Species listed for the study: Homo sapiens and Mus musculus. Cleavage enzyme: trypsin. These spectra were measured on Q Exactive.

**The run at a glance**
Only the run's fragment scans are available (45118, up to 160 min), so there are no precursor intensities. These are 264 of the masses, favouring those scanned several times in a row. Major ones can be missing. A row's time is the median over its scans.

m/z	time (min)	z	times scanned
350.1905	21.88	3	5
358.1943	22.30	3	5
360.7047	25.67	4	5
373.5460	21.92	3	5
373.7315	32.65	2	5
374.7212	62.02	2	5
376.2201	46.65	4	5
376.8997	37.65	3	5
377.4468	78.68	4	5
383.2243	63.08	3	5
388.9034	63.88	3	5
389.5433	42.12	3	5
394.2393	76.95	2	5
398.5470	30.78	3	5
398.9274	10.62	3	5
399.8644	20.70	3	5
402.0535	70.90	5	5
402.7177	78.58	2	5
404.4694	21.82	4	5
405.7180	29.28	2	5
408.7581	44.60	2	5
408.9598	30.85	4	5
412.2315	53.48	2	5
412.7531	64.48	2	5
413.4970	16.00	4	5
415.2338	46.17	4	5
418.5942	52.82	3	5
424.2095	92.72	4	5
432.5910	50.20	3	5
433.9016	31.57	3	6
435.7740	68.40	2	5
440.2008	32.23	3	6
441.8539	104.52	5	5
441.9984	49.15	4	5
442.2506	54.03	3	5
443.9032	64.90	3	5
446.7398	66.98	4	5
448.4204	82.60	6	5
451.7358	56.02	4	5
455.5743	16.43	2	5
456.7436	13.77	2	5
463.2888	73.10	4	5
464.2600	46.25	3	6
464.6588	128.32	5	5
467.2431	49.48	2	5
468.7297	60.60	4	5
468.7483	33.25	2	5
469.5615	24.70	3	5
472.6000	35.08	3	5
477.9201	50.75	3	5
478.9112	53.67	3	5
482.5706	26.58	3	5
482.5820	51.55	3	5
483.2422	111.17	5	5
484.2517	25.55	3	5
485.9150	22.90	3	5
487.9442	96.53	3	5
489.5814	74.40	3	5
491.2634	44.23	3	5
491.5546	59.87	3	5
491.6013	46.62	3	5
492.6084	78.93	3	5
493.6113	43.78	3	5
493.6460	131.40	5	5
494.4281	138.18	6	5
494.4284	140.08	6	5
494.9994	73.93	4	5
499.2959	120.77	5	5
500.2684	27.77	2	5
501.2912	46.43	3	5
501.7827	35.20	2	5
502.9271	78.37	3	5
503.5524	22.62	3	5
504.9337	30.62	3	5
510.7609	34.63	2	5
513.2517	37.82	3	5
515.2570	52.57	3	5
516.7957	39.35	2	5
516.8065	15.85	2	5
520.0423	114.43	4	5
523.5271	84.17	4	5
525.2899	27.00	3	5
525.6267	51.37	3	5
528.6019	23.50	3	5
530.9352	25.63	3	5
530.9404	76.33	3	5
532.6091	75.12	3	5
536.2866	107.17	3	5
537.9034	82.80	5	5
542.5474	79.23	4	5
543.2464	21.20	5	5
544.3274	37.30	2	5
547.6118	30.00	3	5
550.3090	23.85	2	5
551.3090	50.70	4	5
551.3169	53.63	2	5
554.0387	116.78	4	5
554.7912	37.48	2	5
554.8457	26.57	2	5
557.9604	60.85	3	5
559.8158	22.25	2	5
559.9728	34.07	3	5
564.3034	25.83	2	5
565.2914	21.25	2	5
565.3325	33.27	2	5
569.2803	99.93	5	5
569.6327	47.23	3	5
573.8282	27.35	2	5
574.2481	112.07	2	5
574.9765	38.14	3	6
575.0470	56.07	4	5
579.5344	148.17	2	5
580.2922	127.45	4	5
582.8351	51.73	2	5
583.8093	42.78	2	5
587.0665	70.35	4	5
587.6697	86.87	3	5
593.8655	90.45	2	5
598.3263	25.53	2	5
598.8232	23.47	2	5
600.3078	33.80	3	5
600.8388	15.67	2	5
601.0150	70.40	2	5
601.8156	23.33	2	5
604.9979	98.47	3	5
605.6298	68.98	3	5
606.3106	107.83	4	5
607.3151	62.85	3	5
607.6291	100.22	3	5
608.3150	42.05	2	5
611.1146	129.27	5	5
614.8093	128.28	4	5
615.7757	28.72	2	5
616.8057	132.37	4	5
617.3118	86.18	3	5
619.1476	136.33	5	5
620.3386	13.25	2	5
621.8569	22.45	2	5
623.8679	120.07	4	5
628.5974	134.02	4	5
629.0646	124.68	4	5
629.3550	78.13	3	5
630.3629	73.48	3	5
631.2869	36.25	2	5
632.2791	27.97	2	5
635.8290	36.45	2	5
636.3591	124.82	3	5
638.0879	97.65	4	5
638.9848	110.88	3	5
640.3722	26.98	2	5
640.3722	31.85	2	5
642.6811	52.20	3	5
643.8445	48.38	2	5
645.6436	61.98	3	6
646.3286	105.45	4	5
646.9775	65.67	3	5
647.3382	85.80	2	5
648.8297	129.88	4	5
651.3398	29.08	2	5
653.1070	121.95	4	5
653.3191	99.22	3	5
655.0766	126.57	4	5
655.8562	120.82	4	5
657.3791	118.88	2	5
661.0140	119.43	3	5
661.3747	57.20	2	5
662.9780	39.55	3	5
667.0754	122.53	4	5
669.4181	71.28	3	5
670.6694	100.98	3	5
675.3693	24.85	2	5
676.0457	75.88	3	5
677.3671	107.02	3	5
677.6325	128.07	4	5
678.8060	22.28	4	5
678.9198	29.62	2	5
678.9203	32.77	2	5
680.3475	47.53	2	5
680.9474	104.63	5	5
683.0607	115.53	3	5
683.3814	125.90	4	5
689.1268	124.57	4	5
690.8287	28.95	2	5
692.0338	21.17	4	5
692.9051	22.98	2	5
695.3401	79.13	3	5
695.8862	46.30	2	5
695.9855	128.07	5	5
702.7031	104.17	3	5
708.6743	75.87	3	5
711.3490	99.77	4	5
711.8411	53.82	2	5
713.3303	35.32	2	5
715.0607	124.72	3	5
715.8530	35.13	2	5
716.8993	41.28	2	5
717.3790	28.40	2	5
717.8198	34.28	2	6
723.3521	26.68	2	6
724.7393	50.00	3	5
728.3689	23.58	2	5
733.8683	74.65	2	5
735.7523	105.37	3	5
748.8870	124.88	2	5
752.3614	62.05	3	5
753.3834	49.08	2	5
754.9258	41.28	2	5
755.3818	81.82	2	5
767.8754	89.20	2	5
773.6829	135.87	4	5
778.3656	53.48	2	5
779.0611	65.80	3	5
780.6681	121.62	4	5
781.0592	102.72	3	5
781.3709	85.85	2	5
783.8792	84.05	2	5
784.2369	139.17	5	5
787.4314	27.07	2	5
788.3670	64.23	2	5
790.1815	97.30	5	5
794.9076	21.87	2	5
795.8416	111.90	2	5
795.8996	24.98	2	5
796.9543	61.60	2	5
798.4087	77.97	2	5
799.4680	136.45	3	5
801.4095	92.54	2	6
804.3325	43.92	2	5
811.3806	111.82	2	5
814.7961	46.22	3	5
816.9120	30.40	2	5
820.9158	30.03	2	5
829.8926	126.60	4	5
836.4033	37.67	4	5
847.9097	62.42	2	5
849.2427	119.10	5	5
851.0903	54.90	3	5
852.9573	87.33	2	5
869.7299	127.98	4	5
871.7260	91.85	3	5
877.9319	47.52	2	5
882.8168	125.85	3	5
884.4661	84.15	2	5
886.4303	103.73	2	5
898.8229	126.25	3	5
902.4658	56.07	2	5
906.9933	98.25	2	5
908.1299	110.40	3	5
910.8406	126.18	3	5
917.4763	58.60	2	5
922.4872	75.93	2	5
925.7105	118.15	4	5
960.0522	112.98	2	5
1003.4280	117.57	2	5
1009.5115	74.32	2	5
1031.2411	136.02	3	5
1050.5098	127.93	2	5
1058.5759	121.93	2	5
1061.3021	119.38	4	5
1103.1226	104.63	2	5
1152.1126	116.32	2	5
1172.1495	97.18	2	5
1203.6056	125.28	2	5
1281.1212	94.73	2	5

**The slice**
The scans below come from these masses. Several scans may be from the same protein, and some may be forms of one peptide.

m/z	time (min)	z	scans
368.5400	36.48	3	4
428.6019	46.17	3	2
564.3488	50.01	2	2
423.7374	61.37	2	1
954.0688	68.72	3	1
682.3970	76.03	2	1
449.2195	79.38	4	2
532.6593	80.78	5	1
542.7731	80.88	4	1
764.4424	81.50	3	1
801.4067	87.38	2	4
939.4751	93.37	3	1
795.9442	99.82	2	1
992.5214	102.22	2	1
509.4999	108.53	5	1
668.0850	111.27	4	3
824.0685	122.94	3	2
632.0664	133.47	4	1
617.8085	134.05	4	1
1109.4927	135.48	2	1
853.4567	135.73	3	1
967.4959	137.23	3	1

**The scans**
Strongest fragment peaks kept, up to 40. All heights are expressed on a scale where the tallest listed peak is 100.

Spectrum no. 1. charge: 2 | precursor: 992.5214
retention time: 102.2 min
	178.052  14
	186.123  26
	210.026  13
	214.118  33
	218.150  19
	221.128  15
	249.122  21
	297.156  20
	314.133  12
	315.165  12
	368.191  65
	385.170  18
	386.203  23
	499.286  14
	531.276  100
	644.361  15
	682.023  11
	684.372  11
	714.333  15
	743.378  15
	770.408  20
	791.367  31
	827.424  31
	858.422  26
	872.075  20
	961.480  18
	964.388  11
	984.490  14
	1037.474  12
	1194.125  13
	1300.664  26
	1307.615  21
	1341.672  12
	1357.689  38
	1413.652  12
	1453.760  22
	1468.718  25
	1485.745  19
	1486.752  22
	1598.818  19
Peptide: NVTAIQGPGGKWMIPSEAK
Certainty: 0.99
Source protein: Isocitrate dehydrogenase [NAD] subunit alpha, mitochondrial (IDH3A, P50213)
Assigned peaks: 531.276 (y5); 368.191 (b4-H2O); 1357.689 (y13); 214.118 (b2); 1300.664 (y12); 186.123 (a2); 1468.718 (y14-NH3); 386.203 (b4); 1453.760 (b14); 1486.752 (y14 isotope); 297.156 (b3-H2O); 218.150 (y2); 1485.745 (y14); 1598.818 (y15); 385.170 (int. PSEA); 961.480 (y8); 644.361 (y6); 743.378 (y14²⁺); 499.286 (b5); 314.133 (int. PSE); 315.165 (b3); 684.372 (b7)

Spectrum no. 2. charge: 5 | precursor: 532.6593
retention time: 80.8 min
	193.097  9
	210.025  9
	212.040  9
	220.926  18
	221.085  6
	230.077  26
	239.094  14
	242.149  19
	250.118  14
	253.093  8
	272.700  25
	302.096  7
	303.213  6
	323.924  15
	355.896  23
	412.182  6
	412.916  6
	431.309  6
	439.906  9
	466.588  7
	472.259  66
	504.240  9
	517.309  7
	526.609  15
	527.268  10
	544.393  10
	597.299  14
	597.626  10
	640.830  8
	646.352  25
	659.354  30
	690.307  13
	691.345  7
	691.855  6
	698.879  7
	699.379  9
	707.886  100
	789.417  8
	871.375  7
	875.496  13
Peptide: IQFDEGYDNYPGQEKTDDLKKR
Certainty: 0.90
Source protein: Small ribosomal subunit protein mS31 (MRPS31, Q92665)
Assigned peaks: 707.886 (y12²⁺); 472.259 (y12³⁺); 659.354 (y11²⁺); 230.077 (int. DN); 272.700 (y4²⁺); 242.149 (b2); 526.609 (y13³⁺); 690.307 (b6); 875.496 (y7); 544.393 (y4); 699.379 (y12-NH3²⁺); 439.906 (y11³⁺); 504.240 (b4); 789.417 (y13²⁺); 302.096 (int. DEG); 698.879 (y12-H2O²⁺); 431.309 (y3); 412.182 (int. PGQE); 303.213 (y2)

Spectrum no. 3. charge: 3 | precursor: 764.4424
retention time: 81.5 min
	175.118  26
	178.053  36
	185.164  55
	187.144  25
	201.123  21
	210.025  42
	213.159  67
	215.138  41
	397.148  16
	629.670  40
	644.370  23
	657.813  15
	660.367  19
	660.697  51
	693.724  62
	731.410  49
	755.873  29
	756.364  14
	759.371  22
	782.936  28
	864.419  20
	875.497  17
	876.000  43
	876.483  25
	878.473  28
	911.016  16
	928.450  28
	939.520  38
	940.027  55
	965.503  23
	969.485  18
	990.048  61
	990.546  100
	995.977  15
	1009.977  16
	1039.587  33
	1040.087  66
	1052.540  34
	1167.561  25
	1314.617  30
Peptide: VLVTGAGKGIGRGTVQALHATGAR picked at isotope +1
Certainty: 0.90
Source protein: L-xylulose reductase (DCXR, Q7Z4W1)
Assigned peaks: 990.546 (y21²⁺ isotope); 213.159 (b2); 1040.087 (y22²⁺ isotope); 990.048 (y21²⁺); 940.027 (y20²⁺ isotope); 185.164 (a2); 876.000 (y18²⁺ isotope); 939.520 (y20²⁺); 1039.587 (y22²⁺); 782.936 (y16²⁺); 175.118 (y1); 660.367 (y13-H2O²⁺); 875.497 (y18²⁺); 911.016 (y19²⁺)

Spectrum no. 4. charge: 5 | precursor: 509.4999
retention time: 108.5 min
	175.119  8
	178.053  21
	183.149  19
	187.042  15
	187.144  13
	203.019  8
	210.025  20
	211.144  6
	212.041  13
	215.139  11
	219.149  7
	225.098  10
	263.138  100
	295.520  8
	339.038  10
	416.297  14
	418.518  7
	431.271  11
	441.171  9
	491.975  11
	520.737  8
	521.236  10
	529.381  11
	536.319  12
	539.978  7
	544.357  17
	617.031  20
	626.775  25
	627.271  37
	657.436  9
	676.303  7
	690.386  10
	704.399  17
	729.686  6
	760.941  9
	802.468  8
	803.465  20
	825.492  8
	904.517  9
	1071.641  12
Peptide: MGLKGPLKTPIAAGHPSMNLLLRK
Certainty: 0.90
Source protein: Isocitrate dehydrogenase [NAD] subunit alpha, mitochondrial (IDH3A, P50213)
Assigned peaks: 704.399 (y13²⁺); 416.297 (y3); 1071.641 (y9); 536.319 (y9²⁺); 529.381 (y4); 760.941 (y14²⁺); 825.492 (b8); 539.978 (y15³⁺)

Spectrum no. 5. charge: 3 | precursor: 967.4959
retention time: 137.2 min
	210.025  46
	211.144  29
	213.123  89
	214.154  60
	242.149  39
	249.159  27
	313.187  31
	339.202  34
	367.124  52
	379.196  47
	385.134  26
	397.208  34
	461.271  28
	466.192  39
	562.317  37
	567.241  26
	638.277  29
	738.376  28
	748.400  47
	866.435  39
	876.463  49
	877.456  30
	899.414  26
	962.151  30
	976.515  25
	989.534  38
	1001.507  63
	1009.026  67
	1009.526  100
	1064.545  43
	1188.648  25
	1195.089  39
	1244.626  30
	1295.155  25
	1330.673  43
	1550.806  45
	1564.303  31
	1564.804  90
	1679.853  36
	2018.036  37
Peptide: QLATVNEQPLQNGFEELIQWTKEGK
Certainty: 0.90
Source protein: Small ribosomal subunit protein mS31 (MRPS31, Q92665)
Assigned peaks: 1009.526 (y17²⁺ isotope); 1564.804 (y13); 1009.026 (y17²⁺); 214.154 (a2); 876.463 (y7); 748.400 (y6); 1064.545 (y18-NH3²⁺); 242.149 (b2); 866.435 (b8-H2O); 989.534 (y8); 562.317 (y5); 397.208 (b4-NH3); 339.202 (int. QPL); 313.187 (b3); 461.271 (y4); 738.376 (b7-H2O)

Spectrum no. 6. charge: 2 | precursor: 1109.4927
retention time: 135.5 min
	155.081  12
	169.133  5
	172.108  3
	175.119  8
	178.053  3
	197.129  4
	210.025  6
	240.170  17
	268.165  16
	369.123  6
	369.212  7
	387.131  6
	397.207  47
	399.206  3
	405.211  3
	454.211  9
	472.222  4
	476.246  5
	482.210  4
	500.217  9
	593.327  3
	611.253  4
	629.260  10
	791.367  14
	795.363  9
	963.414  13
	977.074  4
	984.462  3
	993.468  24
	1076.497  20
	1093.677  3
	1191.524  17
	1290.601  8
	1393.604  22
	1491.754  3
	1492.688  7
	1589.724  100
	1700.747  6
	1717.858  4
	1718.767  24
Peptide: ECPGIEPVCVDLGDWEATER
Certainty: 0.99
Source protein: L-xylulose reductase (DCXR, Q7Z4W1)
Assigned peaks: 1589.724 (y14); 397.207 (int. PGIE); 993.468 (y18²⁺); 1718.767 (y15); 1393.604 (y12); 1076.497 (y9); 1191.524 (y10); 268.165 (int. PGI); 791.367 (y6); 963.414 (y8); 155.081 (int. PG); 629.260 (b6); 795.363 (y14²⁺); 500.217 (b5); 1290.601 (y11); 175.119 (y1); 1492.688 (y13); 387.131 (b4); 369.123 (b4-H2O); 1700.747 (y15-H2O); 476.246 (y4); 169.133 (int. PV-CO); 472.222 (a5); 482.210 (b5-H2O); 611.253 (b6-H2O); 197.129 (int. PV); 984.462 (y18-H2O²⁺); 399.206 (int. PVCV); 405.211 (y3); 593.327 (int. PGIEPV)

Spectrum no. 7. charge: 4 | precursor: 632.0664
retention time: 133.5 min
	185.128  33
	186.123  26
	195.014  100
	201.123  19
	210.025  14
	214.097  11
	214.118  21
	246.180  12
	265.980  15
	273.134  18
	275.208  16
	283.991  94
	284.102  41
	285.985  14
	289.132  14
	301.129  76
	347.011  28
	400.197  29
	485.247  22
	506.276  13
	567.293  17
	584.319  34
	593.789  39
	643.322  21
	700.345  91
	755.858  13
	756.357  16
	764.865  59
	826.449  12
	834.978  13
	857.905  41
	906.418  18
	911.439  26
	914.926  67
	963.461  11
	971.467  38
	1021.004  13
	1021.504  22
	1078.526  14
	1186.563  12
Peptide: AIWNVINWENVTERYMAC(+57.02)KK
Certainty: 0.99
Source protein: Superoxide dismutase [Mn], mitochondrial (SOD2, P04179)
Assigned peaks: 700.345 (y11²⁺); 301.129 (int. WN); 914.926 (y14²⁺); 764.865 (y12²⁺); 857.905 (y13²⁺); 593.789 (y9²⁺); 971.467 (y15²⁺); 584.319 (b5); 185.128 (b2); 400.197 (int. WNV); 186.123 (int. NV-CO); 485.247 (b4); 1021.504 (y16²⁺ isotope); 214.118 (int. NV); 643.322 (y10²⁺); 201.123 (int. VT); 273.134 (int. WN-CO); 906.418 (y14-NH3²⁺); 567.293 (b5-NH3); 756.357 (y12-NH3²⁺); 275.208 (y2); 289.132 (int. C(+57.02)K); 755.858 (y12-H2O²⁺); 506.276 (y4); 1021.004 (y16²⁺); 1186.563 (y9)

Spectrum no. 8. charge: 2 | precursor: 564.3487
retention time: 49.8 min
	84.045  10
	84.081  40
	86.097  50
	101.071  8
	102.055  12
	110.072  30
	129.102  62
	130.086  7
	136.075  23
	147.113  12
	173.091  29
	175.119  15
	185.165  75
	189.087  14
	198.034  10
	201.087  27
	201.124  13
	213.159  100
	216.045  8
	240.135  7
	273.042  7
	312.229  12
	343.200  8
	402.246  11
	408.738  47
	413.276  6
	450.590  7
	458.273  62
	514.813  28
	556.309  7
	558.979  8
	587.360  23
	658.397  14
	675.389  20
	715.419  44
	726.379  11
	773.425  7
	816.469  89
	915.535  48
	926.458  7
Peptide: VLVTGAGKGIGR
Certainty: 0.99
Source protein: L-xylulose reductase (DCXR, Q7Z4W1)
Assigned peaks: 213.159 (b2); 816.469 (y9); 185.165 (a2); 458.273 (y10²⁺); 86.097 (immonium L/I); 915.535 (y10); 408.738 (y9²⁺); 715.419 (y8); 84.081 (immonium K-NH3); 514.813 (y11²⁺); 587.360 (y6); 175.119 (y1); 658.397 (y7); 201.124 (int. VT); 312.229 (b3); 402.246 (y4); 413.276 (b4)

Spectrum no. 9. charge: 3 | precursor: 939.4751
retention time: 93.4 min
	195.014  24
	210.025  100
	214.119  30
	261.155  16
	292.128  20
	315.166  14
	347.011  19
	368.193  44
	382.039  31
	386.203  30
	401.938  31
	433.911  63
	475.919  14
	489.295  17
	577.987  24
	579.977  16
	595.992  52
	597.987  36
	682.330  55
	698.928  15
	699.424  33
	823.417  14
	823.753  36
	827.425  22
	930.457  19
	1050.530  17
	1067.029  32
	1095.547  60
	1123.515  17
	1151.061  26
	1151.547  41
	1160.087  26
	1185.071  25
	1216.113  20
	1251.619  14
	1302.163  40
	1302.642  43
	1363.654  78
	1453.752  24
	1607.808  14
Relative to scan 1, this peptide measures about 832.38 Da heavier. The peaks in common include that scan's b2, b3, b4 and b14. Moved by the same mass: that scan's y2 to 1050.530 (y9 here), y5 to 1363.654 (y12 here).
Peptide: NVTAIQGPGGKWMIPSEAKESMDKNK
Certainty: 0.90
Source protein: Isocitrate dehydrogenase [NAD] subunit alpha, mitochondrial (IDH3A, P50213)
Assigned peaks: 1363.654 (y12); 1095.547 (y20²⁺); 682.330 (y12²⁺); 368.193 (b4-H2O); 1302.163 (y24²⁺); 1067.029 (y19²⁺); 214.119 (b2); 386.203 (b4); 1151.061 (y21-NH3²⁺); 1453.752 (b14); 1216.113 (y22²⁺); 1050.530 (y9); 261.155 (y2); 1251.619 (y23²⁺); 1607.808 (y14); 315.166 (b3)

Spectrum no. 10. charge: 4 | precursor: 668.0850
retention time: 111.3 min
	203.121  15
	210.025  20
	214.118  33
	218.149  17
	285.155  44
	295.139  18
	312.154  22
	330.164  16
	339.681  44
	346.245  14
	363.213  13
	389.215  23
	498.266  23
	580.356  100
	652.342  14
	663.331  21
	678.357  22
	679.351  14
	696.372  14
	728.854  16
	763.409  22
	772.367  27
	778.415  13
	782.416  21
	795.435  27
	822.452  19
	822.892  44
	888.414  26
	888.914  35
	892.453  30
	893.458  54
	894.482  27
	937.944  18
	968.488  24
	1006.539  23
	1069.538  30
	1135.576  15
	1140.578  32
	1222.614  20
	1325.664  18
Peptide: VNAVNPTVVMTSMGQATWSDPHKAK
Certainty: 0.99
Source protein: L-xylulose reductase (DCXR, Q7Z4W1)
Assigned peaks: 580.356 (y5); 339.681 (y6-NH3²⁺); 822.892 (y15²⁺); 285.155 (b3); 888.914 (y16²⁺ isotope); 214.118 (b2); 1140.578 (y10); 1069.538 (y9); 795.435 (b8); 772.367 (y14²⁺); 888.414 (y16²⁺); 968.488 (y8); 498.266 (b5); 678.357 (b7-H2O); 663.331 (y12²⁺); 782.416 (y7); 1325.664 (y12); 937.944 (y17²⁺); 218.149 (y2); 728.854 (y13²⁺); 346.245 (y3); 696.372 (b7); 363.213 (int. PHK); 778.415 (b8-NH3)

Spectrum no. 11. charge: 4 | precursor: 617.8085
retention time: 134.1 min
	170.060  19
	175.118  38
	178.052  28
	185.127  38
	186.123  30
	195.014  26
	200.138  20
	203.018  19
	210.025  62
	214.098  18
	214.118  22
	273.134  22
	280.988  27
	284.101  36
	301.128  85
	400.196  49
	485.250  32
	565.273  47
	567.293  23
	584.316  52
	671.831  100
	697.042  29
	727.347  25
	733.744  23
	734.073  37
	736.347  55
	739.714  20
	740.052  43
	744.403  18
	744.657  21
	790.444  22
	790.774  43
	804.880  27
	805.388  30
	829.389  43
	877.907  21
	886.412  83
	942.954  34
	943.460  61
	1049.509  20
Compared with scan 7, the neutral mass is about 57.03 Da lighter. The peaks in common include scan 7's b2, b4 and b5. Moved by the same mass, divided by the ion's charge: that scan's y9²⁺ to 565.273, y11²⁺ to 671.831, y12²⁺ to 736.347, y13²⁺ to 829.389, y14²⁺ to 886.412.
Peptide: AIWNVINWENVTERYMACKK
Certainty: 0.90
Source protein: Superoxide dismutase [Mn], mitochondrial (SOD2, P04179)
Assigned peaks: 671.831 (y11²⁺); 886.412 (y14²⁺); 943.460 (y15²⁺ isotope); 736.347 (y12²⁺); 584.316 (b5); 400.196 (int. WNV); 565.273 (y9²⁺); 829.389 (y13²⁺); 185.127 (b2); 942.954 (y15²⁺); 485.250 (b4); 727.347 (y12-H2O²⁺); 567.293 (b5-NH3); 877.907 (y14-NH3²⁺); 1049.509 (y17²⁺)

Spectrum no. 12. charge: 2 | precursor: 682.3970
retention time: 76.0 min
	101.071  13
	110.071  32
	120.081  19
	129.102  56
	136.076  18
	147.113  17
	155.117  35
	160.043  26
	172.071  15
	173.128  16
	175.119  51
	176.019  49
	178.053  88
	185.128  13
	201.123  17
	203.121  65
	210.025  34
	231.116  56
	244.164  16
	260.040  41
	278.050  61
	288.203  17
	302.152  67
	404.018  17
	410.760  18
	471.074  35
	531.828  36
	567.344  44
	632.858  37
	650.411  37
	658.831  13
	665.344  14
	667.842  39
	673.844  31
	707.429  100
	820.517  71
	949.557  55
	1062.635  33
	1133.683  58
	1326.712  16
Peptide: VMALELGPHKIR
Certainty: 0.99
Source protein: L-xylulose reductase (DCXR, Q7Z4W1)
Assigned peaks: 707.429 (y6); 820.517 (y7); 302.152 (b3); 203.121 (a2); 1133.683 (y10); 231.116 (b2); 949.557 (y8); 175.119 (y1); 567.344 (y10²⁺); 650.411 (y5); 632.858 (y11²⁺); 531.828 (y9²⁺); 1062.635 (y9); 110.071 (immonium H); 410.760 (y7²⁺); 288.203 (y2); 185.128 (int. AL)

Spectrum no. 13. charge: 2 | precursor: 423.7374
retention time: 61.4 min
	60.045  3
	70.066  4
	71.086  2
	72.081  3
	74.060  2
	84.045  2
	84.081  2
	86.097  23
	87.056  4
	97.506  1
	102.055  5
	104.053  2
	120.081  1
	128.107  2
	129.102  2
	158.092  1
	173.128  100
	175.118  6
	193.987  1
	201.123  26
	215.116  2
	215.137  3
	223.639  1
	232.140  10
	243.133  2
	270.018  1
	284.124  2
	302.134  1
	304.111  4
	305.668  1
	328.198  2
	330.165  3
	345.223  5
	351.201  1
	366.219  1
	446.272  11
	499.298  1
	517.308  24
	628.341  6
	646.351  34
Peptide: SLEATLGR
Certainty: 0.99
Source protein: Small ribosomal subunit protein mS31 (MRPS31, Q92665)
Assigned peaks: 173.128 (a2); 646.351 (y6); 201.123 (b2); 517.308 (y5); 86.097 (immonium L/I); 446.272 (y4); 232.140 (y2); 628.341 (y6-H2O); 175.118 (y1); 345.223 (y3); 102.055 (immonium E); 60.045 (a1); 330.165 (b3); 215.137 (int. TL); 215.116 (y2-NH3); 284.124 (int. EAT-H2O); 243.133 (int. LE); 328.198 (y3-NH3); 74.060 (immonium T); 84.045 (immonium E-H2O); 302.134 (int. EAT); 499.298 (y5-H2O); 158.092 (y1-NH3); 223.639 (y4²⁺)

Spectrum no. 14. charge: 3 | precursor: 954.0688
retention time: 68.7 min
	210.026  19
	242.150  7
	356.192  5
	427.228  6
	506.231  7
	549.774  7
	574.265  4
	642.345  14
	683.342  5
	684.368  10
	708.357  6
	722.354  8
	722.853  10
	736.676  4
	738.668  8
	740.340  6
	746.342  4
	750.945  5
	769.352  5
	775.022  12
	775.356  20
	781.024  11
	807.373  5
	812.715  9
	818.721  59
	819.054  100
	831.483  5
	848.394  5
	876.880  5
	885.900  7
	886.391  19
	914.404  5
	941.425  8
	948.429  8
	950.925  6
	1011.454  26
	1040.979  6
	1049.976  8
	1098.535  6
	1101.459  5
Peptide: no reliable match

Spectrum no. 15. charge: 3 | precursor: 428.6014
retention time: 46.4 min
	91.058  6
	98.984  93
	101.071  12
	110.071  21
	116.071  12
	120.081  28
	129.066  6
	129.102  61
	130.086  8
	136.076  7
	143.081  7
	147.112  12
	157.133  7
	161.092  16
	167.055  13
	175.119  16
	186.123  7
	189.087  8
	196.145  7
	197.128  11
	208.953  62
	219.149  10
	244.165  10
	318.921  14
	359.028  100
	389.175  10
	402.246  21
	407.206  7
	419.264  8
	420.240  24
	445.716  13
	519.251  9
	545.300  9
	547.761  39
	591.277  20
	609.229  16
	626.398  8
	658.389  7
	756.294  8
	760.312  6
Compared with scan 8, the neutral mass is about 156.10 Da heavier. Shared peaks include that scan's y1, y4 and y7.
Peptide: RVLVTGAGKGIGR
Certainty: 0.90
Source protein: L-xylulose reductase (DCXR, Q7Z4W1)
Assigned peaks: 120.081 (b2-NH3²⁺); 402.246 (y4); 175.119 (y1); 626.398 (b6); 658.389 (y7)

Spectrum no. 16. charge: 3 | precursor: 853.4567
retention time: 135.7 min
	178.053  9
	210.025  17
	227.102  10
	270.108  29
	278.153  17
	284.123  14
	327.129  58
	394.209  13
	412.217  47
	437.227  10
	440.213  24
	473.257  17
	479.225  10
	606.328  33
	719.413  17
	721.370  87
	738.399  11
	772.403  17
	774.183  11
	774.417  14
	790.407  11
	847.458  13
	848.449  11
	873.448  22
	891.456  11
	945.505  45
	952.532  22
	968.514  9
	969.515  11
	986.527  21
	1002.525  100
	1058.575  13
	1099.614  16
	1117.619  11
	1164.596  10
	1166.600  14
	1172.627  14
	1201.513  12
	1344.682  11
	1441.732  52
Peptide: FTGGVQTVTLIPGDGIGPEISAAVMK
Certainty: 0.90
Source protein: Isocitrate dehydrogenase [NAD] subunit alpha, mitochondrial (IDH3A, P50213)
Assigned peaks: 1002.525 (y10); 721.370 (y15²⁺); 327.129 (int. PGDG); 1441.732 (y15); 945.505 (y9); 606.328 (y6); 270.108 (int. PGD); 440.213 (int. PGDGI); 873.448 (b9-H2O); 986.527 (b10-H2O); 719.413 (y7); 278.153 (y2); 772.403 (b8-H2O); 473.257 (y9²⁺); 1099.614 (b11-H2O); 1172.627 (y12); 284.123 (int. GPE); 847.458 (precursor-H2O³⁺); 848.449 (y8); 790.407 (b8); 891.456 (b9); 1344.682 (y14); 1117.619 (b11); 227.102 (int. PE)

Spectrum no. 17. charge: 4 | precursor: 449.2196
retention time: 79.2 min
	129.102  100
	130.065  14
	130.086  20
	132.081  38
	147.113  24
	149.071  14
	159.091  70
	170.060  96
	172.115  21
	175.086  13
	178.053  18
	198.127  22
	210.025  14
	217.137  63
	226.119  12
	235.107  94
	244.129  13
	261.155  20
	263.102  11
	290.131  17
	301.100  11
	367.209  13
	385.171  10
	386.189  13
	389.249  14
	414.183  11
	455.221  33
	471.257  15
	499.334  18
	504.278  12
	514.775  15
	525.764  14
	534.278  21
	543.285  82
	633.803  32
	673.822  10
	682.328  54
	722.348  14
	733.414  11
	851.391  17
Peptide: WMIPSEAKESMDKNK
Certainty: 0.99
Source protein: Isocitrate dehydrogenase [NAD] subunit alpha, mitochondrial (IDH3A, P50213)
Assigned peaks: 129.102 (y1-H2O); 159.091 (immonium W); 682.328 (y12²⁺); 455.221 (y12³⁺); 633.803 (y11²⁺); 147.113 (y1); 261.155 (y2); 130.086 (y1-NH3); 851.391 (y7); 290.131 (a2); 389.249 (y3); 722.348 (y6); 525.764 (y9²⁺); 244.129 (y2-NH3); 504.278 (y4); 385.171 (int. PSEA)

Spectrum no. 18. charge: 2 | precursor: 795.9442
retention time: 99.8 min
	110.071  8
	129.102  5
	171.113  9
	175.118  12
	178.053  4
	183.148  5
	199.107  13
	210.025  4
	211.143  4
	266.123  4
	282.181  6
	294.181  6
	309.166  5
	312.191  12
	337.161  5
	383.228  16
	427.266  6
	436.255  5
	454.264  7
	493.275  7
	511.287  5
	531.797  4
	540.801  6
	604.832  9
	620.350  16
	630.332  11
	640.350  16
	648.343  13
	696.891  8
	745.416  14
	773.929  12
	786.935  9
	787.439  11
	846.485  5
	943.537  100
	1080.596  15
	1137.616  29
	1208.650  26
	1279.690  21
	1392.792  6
Peptide: TPIAAGHPSMNLLLR
Certainty: 0.99
Source protein: Isocitrate dehydrogenase [NAD] subunit alpha, mitochondrial (IDH3A, P50213)
Assigned peaks: 943.537 (y8); 1137.616 (y10); 1208.650 (y11); 1279.690 (y12); 640.350 (y12²⁺); 383.228 (b4); 620.350 (a7); 1080.596 (y9); 745.416 (y14²⁺); 648.343 (b7); 199.107 (b2); 175.118 (y1); 312.191 (b3); 787.439 (precursor-H2O²⁺ isotope); 630.332 (b7-H2O); 171.113 (a2); 604.832 (y11²⁺); 786.935 (precursor-H2O²⁺); 696.891 (y13²⁺); 110.071 (immonium H); 493.275 (b6-H2O); 454.264 (b5); 294.181 (b3-H2O); 540.801 (y9²⁺); 282.181 (int. PIA); 511.287 (b6); 337.161 (int. AAGH); 183.148 (int. PI-CO); 436.255 (b5-H2O); 846.485 (y7); 211.143 (int. PI); 531.797 (y9-H2O²⁺); 266.123 (int. AGH)

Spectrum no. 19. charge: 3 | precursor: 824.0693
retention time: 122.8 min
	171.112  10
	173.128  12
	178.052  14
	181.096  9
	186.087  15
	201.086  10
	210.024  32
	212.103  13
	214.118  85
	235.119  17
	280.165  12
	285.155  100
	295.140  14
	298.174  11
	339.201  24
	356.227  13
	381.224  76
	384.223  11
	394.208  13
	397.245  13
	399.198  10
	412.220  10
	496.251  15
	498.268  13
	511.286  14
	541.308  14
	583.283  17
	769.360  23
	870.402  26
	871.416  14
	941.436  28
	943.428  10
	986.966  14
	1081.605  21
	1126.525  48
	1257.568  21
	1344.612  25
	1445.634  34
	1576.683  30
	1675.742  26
Relative to scan 10, the neutral mass is about 199.12 Da lighter. Shared peaks include scan 10's b2, b3 and b5. Shifted by that mass: scan 10's y5 to 381.224 (y3 here), y7 to 583.283 (y5 here), y8 to 769.360 (y6 here), y9 to 870.402 (y7 here), y10 to 941.436 (y8 here).
Peptide: VNAVNPTVVMTSMGQATWSDPHK
Certainty: 0.99
Source protein: L-xylulose reductase (DCXR, Q7Z4W1)
Assigned peaks: 285.155 (b3); 214.118 (b2); 381.224 (y3); 1126.525 (y10); 1445.634 (y13); 1576.683 (y14); 941.436 (y8); 870.402 (y7); 1675.742 (y15); 769.360 (y6); 1257.568 (y11); 235.119 (int. PH); 583.283 (y5); 186.087 (int. NA); 496.251 (y4); 986.966 (y18²⁺); 356.227 (a4); 498.268 (b5); 397.245 (int. PTVV); 212.103 (int. NP); 280.165 (int. PTV-H2O); 298.174 (int. PTV); 384.223 (b4); 399.198 (int. NAVN); 171.112 (int. AV); 412.220 (int. VNPT)

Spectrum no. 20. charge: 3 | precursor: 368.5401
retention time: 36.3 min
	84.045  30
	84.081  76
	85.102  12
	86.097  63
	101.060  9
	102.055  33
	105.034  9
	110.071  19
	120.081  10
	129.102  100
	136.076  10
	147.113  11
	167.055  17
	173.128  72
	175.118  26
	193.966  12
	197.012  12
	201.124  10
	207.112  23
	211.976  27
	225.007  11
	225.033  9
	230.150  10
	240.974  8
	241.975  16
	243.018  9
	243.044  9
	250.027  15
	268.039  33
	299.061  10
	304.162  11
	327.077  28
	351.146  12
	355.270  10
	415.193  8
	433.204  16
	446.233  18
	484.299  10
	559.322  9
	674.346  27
Peptide: SLTKDLGGNAK
Certainty: 0.99
Source protein: Isocitrate dehydrogenase [NAD] subunit alpha, mitochondrial (IDH3A, P50213)
Assigned peaks: 129.102 (y1-H2O); 84.081 (immonium K-NH3); 173.128 (a2); 86.097 (immonium L/I); 674.346 (y7); 446.233 (y5); 147.113 (y1); 201.124 (b2); 559.322 (y6)

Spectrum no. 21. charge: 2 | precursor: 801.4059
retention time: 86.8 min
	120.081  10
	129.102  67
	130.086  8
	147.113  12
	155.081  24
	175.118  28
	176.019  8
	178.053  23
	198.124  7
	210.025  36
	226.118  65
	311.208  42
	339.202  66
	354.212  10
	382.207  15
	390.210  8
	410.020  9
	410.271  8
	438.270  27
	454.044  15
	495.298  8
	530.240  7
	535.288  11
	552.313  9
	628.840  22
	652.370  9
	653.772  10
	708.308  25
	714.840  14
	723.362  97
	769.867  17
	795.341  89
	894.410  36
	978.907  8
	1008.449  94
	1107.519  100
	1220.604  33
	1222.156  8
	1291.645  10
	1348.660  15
Peptide: GVPGAIVNVSSQCSQR
Certainty: 0.99
Source protein: L-xylulose reductase (DCXR, Q7Z4W1)
Assigned peaks: 1107.519 (y10); 723.362 (y14²⁺); 1008.449 (y9); 795.341 (y7); 129.102 (a2); 339.202 (int. PGAI); 226.118 (int. PGA); 894.410 (y8); 1220.604 (y11); 175.118 (y1); 438.270 (int. PGAIV); 708.308 (y6); 155.081 (int. PG); 382.207 (b5); 1348.660 (y13); 714.840 (y14-NH3²⁺); 354.212 (a5); 1291.645 (y12); 552.313 (int. PGAIVN); 495.298 (b6); 390.210 (y3)

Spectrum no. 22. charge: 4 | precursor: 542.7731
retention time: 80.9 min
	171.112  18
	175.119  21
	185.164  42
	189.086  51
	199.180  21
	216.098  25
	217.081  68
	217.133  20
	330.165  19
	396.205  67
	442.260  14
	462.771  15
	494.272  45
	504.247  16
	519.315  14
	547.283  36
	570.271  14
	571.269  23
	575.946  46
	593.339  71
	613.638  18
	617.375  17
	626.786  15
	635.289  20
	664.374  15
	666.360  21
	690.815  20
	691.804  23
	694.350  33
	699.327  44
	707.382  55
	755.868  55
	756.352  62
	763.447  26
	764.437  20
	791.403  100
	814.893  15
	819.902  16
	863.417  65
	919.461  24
Peptide: SELLSQLQQHEEESRAQR
Certainty: 0.99
Source protein: Small ribosomal subunit protein mS31 (MRPS31, Q92665)
Assigned peaks: 217.081 (b2); 863.417 (y14²⁺); 755.868 (y12²⁺); 189.086 (a2); 575.946 (y14³⁺); 699.327 (y11²⁺); 694.350 (y17³⁺); 216.098 (int. SQ); 571.269 (y9²⁺); 175.119 (y1); 690.815 (y11-NH3²⁺); 330.165 (b3); 613.638 (y15³⁺); 504.247 (y12³⁺); 819.902 (y13²⁺); 626.786 (y10-NH3²⁺)

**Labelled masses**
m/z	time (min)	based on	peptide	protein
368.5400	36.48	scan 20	SLTKDLGGNAK	IDH3A
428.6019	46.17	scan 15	RVLVTGAGKGIGR	DCXR
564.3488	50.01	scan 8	VLVTGAGKGIGR	DCXR
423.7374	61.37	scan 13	SLEATLGR	MRPS31
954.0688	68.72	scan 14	not assigned	-
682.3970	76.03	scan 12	VMALELGPHKIR	DCXR
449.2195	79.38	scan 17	WMIPSEAKESMDKNK	IDH3A
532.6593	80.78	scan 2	IQFDEGYDNYPGQEKTDDLKKR	MRPS31
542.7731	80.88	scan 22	SELLSQLQQHEEESRAQR	MRPS31
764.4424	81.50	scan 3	VLVTGAGKGIGRGTVQALHATGAR picked at isotope +1	DCXR
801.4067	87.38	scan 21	GVPGAIVNVSSQCSQR	DCXR
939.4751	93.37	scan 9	NVTAIQGPGGKWMIPSEAKESMDKNK	IDH3A
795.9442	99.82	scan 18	TPIAAGHPSMNLLLR	IDH3A
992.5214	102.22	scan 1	NVTAIQGPGGKWMIPSEAK	IDH3A
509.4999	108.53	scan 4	MGLKGPLKTPIAAGHPSMNLLLRK	IDH3A
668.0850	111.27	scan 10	VNAVNPTVVMTSMGQATWSDPHKAK	DCXR
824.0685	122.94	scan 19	VNAVNPTVVMTSMGQATWSDPHK	DCXR
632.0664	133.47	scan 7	AIWNVINWENVTERYMAC(+57.02)KK	SOD2
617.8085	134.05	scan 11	AIWNVINWENVTERYMACKK	SOD2
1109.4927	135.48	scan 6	ECPGIEPVCVDLGDWEATER	DCXR
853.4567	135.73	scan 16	FTGGVQTVTLIPGDGIGPEISAAVMK	IDH3A
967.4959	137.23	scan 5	QLATVNEQPLQNGFEELIQWTKEGK	MRPS31

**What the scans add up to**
- Scans 1, 4, 9, 16, 17, 18 and 20: 7 peptides of Isocitrate dehydrogenase [NAD] subunit alpha, mitochondrial (IDH3A, P50213). These scans cover residues 27-52, 67-116 and 340-350 of its 366 residues.
- Scans 2, 5, 13 and 22: 4 peptides of Small ribosomal subunit protein mS31 (MRPS31, Q92665). These scans cover residues 128-135, 175-192, 226-247 and 285-309 of its 395 residues.
- Scans 3, 6, 8, 10, 12, 15, 19 and 21: 8 peptides of L-xylulose reductase (DCXR, Q7Z4W1). These scans cover residues 9-33, 50-69, 126-141 and 162-198 of its 244 residues.